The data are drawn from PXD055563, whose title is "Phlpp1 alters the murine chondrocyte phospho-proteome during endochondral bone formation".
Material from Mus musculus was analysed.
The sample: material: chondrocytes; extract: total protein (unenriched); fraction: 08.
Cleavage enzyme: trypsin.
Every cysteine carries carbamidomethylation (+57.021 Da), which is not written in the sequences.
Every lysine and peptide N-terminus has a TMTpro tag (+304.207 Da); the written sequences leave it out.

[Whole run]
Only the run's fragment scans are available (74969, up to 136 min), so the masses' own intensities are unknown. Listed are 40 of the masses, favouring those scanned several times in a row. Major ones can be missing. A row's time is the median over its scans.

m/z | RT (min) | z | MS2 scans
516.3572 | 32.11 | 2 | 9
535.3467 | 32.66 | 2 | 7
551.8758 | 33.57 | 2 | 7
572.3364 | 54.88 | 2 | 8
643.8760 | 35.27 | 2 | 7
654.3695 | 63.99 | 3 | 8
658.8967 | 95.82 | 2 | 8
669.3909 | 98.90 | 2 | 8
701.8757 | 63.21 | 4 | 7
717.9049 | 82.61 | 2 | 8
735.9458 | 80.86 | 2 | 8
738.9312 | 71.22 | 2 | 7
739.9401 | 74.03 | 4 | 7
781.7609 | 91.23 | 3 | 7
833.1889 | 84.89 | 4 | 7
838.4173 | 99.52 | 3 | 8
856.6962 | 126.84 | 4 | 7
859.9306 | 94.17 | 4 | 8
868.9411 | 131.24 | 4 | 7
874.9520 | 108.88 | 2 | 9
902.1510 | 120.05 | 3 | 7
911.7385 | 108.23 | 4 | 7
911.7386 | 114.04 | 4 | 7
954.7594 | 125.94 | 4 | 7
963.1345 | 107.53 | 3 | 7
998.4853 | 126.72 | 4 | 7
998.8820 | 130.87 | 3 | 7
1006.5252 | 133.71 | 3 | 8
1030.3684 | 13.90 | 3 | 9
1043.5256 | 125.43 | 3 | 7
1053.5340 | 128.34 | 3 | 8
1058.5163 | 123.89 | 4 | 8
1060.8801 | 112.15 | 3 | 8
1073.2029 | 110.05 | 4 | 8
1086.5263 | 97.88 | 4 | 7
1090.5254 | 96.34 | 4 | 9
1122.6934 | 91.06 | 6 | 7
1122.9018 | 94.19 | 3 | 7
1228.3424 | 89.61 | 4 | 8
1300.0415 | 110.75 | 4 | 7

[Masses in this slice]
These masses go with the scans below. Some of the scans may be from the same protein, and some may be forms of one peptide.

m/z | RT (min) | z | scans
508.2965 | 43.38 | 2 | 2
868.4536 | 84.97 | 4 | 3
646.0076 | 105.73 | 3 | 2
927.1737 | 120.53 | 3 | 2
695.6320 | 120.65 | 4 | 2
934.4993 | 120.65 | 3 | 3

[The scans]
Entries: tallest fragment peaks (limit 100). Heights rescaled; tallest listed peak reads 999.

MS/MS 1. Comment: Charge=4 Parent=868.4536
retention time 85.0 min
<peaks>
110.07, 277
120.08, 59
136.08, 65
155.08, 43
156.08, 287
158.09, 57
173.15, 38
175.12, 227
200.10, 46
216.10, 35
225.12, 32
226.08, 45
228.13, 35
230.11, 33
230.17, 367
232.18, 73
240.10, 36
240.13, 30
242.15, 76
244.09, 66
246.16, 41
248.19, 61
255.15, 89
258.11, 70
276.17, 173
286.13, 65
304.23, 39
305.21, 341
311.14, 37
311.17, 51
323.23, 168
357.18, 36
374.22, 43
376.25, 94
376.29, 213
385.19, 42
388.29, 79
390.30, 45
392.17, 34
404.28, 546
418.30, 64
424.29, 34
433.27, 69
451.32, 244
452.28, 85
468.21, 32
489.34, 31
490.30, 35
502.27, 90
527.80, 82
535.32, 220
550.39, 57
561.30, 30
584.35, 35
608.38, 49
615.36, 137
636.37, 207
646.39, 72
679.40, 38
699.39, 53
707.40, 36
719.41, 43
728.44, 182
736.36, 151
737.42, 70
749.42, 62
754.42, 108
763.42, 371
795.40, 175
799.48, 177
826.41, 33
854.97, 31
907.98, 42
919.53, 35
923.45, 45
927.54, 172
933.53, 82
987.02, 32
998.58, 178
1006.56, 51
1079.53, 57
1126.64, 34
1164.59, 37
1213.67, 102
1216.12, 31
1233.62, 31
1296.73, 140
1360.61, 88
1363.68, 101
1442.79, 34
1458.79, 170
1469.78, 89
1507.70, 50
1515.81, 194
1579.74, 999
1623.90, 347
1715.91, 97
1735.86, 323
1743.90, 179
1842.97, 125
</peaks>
Candidate sequences:
1) FGGGGDAGSKGPM[Oxidation]VSAQESQAQAILQQAR - 0.99
Protein: Collagen alpha-1(V) chain (Col5a1, O88207)
Peak identities:
120.08 imm(F)
158.09 y1-NH3
175.12 y1
216.10 internal AGS
244.09 internal GDA
246.16 y2
305.21 whole tag
374.22 y3
424.29 a1
452.28 b1
502.27 y4
615.36 y5
728.44 y6
795.40 b6
799.48 y7
923.45 b8
927.54 y8
998.58 y9
1126.64 y10
1213.67 y11
1363.68 b23-NH3++
1442.79 b10
1715.91 a13
1743.90 b13
1842.97 b14

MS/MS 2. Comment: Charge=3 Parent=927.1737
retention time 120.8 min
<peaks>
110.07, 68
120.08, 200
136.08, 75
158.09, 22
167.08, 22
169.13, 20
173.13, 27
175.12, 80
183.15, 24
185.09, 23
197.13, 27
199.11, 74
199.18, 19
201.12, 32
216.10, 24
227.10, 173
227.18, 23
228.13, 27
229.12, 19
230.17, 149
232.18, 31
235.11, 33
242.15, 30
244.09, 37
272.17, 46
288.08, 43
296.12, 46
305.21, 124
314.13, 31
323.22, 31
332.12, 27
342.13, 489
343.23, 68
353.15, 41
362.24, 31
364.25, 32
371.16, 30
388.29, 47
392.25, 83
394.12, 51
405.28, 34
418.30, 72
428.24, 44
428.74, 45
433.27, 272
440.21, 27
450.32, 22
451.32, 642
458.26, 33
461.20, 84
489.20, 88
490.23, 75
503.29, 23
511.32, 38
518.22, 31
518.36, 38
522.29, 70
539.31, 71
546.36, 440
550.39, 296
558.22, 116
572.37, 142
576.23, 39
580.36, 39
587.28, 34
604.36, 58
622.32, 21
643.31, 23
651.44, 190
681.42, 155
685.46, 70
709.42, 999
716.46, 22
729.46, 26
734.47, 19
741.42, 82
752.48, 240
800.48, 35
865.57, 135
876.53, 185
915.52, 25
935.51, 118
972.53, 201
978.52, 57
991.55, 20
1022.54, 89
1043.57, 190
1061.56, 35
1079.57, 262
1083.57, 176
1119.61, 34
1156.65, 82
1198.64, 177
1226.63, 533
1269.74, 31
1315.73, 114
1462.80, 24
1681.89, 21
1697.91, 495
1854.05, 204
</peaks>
Candidate sequences:
1) QLYPESGFPEDFSILTTVK - 0.99
Protein: Collagen alpha-1(V) chain (Col5a1, O88207)
Peak identities:
120.08 imm(F)
136.08 imm(Y)
173.13 internal SI-CO
199.11 internal PE-CO
199.18 internal IL-CO
201.12 internal SI
227.10 internal PE
227.18 internal IL
235.11 internal FS
296.12 internal PES-H2O
305.21 whole tag
314.13 internal PES
342.13 internal PED
371.16 internal PESG
405.28 a1
433.27 b1
451.32 y1
489.20 internal FPED
518.22 internal PESGF
518.36 a2
546.36 b2
550.39 y2
576.23 internal PEDFS
651.44 y3
681.42 a3
709.42 b3
734.47 y4-H2O
752.48 y4
865.57 y5
935.51 b5
978.52 y15-H2O++
1022.54 b6
1061.56 b7-H2O
1079.57 b7
1198.64 a8
1226.63 b8

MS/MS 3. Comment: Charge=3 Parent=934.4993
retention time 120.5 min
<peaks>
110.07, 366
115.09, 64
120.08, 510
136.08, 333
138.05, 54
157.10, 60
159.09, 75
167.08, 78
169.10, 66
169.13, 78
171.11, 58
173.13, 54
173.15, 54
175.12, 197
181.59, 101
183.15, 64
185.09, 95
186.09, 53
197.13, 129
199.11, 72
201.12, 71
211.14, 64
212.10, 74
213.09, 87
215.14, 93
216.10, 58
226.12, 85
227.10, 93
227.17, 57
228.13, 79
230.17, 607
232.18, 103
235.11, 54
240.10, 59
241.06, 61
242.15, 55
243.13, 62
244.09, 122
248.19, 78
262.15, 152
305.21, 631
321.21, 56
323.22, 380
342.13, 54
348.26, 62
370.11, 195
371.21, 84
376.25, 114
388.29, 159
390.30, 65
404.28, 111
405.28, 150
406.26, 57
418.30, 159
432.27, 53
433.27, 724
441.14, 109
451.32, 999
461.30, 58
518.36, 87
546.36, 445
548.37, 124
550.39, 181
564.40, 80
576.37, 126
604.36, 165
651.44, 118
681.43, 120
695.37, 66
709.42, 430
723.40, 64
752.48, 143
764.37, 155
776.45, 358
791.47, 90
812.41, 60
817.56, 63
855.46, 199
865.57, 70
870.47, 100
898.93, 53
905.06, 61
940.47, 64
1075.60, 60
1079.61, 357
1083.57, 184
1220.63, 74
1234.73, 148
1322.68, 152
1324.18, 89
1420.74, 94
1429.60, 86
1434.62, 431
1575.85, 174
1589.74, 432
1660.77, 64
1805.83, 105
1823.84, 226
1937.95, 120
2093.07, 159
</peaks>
Relative to scan 2, this peptide measures about 21.98 Da heavier. Recurring here: scan 2's b1, b2, b3, y1, y2, y3, y4 and y5.
Candidate sequences:
1) QLYPESGFPEDFSILTTVK with a sodium ion in place of a proton (+21.982 Da) (unlocalised) - 0.90
Protein: Collagen alpha-1(V) chain (Col5a1, O88207)
Peak identities:
120.08 imm(F)
136.08 imm(Y)
305.21 whole tag
405.28 a1
433.27 b1
451.32 y1
518.36 a2
546.36 b2
550.39 y2
651.44 y3
681.43 a3
709.42 b3
752.48 y4
865.57 y5
1575.85 y11
1589.74 b11
1805.83 b13-H2O
1823.84 b13
2093.07 y16

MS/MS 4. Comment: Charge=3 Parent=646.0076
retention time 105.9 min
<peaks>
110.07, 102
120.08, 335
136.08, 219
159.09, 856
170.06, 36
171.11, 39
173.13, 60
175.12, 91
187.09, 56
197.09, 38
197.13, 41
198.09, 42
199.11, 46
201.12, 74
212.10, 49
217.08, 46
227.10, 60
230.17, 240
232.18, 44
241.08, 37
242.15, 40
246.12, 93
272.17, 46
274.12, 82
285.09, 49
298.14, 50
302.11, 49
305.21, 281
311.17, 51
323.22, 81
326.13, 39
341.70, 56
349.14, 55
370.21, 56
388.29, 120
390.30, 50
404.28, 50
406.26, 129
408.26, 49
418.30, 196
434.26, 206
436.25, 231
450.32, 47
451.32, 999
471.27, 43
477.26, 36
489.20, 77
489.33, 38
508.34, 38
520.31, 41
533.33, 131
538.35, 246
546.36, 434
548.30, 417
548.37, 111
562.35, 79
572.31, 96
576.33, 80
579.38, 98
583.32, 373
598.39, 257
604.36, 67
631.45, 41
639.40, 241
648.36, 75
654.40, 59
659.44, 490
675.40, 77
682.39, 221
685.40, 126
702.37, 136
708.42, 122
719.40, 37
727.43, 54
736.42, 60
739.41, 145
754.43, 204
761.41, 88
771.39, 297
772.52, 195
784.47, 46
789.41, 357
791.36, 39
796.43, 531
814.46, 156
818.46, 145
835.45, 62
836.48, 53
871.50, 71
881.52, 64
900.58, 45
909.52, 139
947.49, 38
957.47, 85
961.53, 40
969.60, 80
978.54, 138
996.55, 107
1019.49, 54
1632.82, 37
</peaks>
Candidate sequences:
1) ENPGSWFSEFK - 0.99
Protein: Collagen alpha-1(V) chain (Col5a1, O88207)
Peak identities:
120.08 imm(F)
159.09 imm(W)
305.21 whole tag
406.26 a1
434.26 b1
451.32 y1
520.31 a2
548.30 b2
598.39 y2
702.37 b4
727.43 y3
761.41 a5
771.39 b5-H2O
789.41 b5
814.46 y4
957.47 b6-H2O
961.53 y5
Probable co-eluting peptide: MFVGGLSWDTSK/3 at m/z 646.02, with y2 538.35, b2 583.32, y3 639.40, b3 682.39, b4 739.41, y4 754.43, b5 796.43, b6 909.52, b7 996.55

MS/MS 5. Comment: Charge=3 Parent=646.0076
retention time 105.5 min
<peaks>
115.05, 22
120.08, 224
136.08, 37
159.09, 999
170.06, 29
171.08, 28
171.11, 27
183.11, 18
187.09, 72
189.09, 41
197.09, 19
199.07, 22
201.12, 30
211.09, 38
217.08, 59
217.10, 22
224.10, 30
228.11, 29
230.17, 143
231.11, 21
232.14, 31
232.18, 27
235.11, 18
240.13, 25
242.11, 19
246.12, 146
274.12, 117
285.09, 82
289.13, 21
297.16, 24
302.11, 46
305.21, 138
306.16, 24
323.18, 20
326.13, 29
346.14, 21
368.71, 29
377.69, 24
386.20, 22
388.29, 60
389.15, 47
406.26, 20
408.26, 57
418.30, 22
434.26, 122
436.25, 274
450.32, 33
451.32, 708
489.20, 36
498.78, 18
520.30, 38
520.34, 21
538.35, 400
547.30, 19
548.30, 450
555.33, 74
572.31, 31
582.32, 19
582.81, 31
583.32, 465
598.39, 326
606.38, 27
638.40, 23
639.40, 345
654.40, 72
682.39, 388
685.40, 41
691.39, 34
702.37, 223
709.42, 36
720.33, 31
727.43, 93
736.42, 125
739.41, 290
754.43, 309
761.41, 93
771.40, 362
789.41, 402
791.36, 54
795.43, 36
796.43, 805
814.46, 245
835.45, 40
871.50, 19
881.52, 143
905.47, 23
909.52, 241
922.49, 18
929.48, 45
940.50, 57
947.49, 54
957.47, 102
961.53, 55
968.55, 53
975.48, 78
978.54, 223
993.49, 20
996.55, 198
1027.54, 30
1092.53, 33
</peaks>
Same precursor as scan 4 and at about the same time. The peaks in common include that scan's b2, b4, b5, y1, y2, y3, y4 and y5.
Candidate sequences:
1) ENPGSWFSEFK - 0.99
Protein: Collagen alpha-1(V) chain (Col5a1, O88207)
Peak identities:
120.08 imm(F)
159.09 imm(W)
224.10 internal PGS-H2O
242.11 internal PGS
305.21 whole tag
406.26 a1
434.26 b1
451.32 y1
520.30 a2
548.30 b2
598.39 y2
702.37 b4
709.42 y3-H2O
727.43 y3
761.41 a5
771.40 b5-H2O
789.41 b5
814.46 y4
947.49 a6
957.47 b6-H2O
961.53 y5
975.48 b6
Probable co-eluting peptide: MFVGGLSWDTSK/3 at m/z 646.02, with y2 538.35, b2 583.32, y3 639.40, b3 682.39, b4 739.41, y4 754.43, b5 796.43, b6 909.52, y5 940.50, b7 996.55, y6 1027.54

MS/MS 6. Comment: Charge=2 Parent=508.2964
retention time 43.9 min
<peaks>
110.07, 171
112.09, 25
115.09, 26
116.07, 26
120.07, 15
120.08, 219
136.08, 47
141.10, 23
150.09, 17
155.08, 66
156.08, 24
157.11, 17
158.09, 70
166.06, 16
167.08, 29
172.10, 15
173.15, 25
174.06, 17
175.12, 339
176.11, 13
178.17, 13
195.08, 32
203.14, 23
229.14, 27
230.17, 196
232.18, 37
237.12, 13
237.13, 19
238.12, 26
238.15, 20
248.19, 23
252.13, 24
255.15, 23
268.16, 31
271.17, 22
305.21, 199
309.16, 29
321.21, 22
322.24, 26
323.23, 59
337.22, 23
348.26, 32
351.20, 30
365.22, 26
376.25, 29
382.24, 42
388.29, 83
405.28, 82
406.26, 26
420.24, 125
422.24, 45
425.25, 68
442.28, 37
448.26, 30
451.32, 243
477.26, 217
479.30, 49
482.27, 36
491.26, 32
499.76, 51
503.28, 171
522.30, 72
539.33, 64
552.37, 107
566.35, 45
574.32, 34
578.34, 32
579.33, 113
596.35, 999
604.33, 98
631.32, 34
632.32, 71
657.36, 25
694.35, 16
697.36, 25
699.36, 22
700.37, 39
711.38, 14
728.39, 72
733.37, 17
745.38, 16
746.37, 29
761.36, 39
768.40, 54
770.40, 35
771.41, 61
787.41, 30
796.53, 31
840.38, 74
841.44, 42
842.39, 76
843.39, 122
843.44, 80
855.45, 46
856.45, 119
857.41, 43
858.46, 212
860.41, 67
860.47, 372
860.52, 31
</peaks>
Candidate sequences:
1) DGPPGLR - 0.90
Protein: Collagen alpha-1(V) chain (Col5a1, O88207)
Peak identities:
112.09 imm(R-NH3)
157.11 y1-H2O
158.09 y1-NH3
175.12 y1
252.13 internal GPP
268.16 internal PGL
271.17 y2-NH3
305.21 whole tag
309.16 internal GPPG
365.22 internal PPGL
420.24 b1
425.25 y4-NH3
442.28 y4
477.26 b2
522.30 y5-NH3
539.33 y5
574.32 b3
579.33 y6-NH3
596.35 y6
728.39 b5

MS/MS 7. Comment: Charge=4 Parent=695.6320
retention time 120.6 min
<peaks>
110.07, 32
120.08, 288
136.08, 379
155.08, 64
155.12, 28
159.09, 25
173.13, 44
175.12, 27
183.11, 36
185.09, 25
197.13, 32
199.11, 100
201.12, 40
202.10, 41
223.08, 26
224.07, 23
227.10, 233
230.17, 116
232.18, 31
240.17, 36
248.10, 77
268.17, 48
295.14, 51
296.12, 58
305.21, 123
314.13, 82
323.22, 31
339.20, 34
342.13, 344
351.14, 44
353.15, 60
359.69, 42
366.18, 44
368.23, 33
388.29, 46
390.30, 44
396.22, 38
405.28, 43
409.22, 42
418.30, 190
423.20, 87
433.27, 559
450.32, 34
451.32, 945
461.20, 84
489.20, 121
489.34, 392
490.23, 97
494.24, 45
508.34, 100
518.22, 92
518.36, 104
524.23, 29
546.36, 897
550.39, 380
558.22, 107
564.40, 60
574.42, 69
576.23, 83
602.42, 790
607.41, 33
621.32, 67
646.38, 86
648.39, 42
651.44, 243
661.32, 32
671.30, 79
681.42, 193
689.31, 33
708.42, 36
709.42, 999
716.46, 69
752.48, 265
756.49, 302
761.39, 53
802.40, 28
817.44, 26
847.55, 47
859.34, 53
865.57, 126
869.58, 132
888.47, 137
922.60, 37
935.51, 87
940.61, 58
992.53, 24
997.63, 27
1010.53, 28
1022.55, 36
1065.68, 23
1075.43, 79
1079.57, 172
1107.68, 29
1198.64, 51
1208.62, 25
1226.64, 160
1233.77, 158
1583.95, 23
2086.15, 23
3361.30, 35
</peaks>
Same neutral mass as scan 2, at another charge and at about the same time. Recurring here: that scan's b6, b7, b8, y1, y2, y3, y4 and y5.
Candidate sequences:
1) QLYPESGFPEDFSILTTVK - 0.99
Protein: Collagen alpha-1(V) chain (Col5a1, O88207)
Peak identities:
120.08 imm(F)
136.08 imm(Y)
173.13 internal SI-CO
183.11 internal SI-H2O
199.11 internal PE-CO
201.12 internal SI
227.10 internal PE
296.12 internal PES-H2O
305.21 whole tag
314.13 internal PES
342.13 internal PED
368.23 y4-NH3++
405.28 a1
433.27 b1
451.32 y1
489.20 internal FPED
518.22 internal PESGF
518.36 a2
546.36 b2
550.39 y2
576.23 internal PEDFS
651.44 y3
681.42 a3
689.31 internal PEDFSI
709.42 b3
752.48 y4
847.55 y5-H2O
865.57 y5
935.51 b5
1022.55 b6
1065.68 y7
1079.57 b7
1198.64 a8
1208.62 b8-H2O
1226.64 b8

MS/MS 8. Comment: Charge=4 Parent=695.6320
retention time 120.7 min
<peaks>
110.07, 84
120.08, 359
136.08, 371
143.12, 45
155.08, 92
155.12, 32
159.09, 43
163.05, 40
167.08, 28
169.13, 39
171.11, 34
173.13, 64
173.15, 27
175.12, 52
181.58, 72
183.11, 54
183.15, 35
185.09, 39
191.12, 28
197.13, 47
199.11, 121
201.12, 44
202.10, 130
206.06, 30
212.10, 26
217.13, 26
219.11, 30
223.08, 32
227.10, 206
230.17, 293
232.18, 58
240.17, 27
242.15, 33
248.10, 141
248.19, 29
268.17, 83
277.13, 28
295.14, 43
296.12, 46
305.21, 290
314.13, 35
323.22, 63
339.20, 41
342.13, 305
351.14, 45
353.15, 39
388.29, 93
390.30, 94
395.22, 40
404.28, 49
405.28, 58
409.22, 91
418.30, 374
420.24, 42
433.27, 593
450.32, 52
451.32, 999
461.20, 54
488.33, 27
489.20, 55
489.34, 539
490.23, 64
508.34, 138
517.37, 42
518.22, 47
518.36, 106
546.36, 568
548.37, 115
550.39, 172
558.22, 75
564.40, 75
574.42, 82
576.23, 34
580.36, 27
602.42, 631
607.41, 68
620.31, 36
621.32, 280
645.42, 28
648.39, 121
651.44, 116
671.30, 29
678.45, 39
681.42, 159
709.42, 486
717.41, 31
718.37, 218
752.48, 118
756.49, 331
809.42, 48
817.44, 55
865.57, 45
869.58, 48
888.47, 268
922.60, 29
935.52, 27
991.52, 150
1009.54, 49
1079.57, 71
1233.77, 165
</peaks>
Same precursor as scan 7 and at about the same time. Shared peaks include that scan's b3, b5, b7, y1, y2, y3, y4 and y5.
Candidate sequences:
1) QLYPESGFPEDFSILTTVK - 0.99
Protein: Collagen alpha-1(V) chain (Col5a1, O88207)
Peak identities:
120.08 imm(F)
136.08 imm(Y)
296.12 internal PES-H2O
305.21 whole tag
314.13 internal PES
342.13 internal PED
405.28 a1
433.27 b1
451.32 y1
489.20 internal FPED
518.22 internal PESGF
518.36 a2
546.36 b2
550.39 y2
576.23 internal PEDFS
651.44 y3
681.42 a3
709.42 b3
752.48 y4
865.57 y5
935.52 b5
1079.57 b7
Probable co-eluting peptide: SNDPVAVAFADMLK/3 at m/z 696.05, with y2 564.40, b3 621.32, b4 718.37, b5 817.44, b6 888.47

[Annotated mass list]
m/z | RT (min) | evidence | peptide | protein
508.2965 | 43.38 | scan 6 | DGPPGLR | Col5a1
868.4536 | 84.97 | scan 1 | FGGGGDAGSKGPM[Oxidation]VSAQESQAQAILQQAR | Col5a1
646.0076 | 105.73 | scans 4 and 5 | ENPGSWFSEFK | Col5a1
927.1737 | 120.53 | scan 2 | QLYPESGFPEDFSILTTVK | Col5a1
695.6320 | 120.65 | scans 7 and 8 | QLYPESGFPEDFSILTTVK | Col5a1
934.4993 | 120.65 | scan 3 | QLYPESGFPEDFSILTTVK with a sodium ion in place of a proton (+21.982 Da); the site is not settled | Col5a1

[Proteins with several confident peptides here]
- Scans 1, 2, 3, 4, 5, 6, 7 and 8: 4 peptides of Collagen alpha-1(V) chain (Col5a1, O88207). These scans cover residues 89-107, 526-554, 1050-1056 and 1698-1708 of its 1838 residues.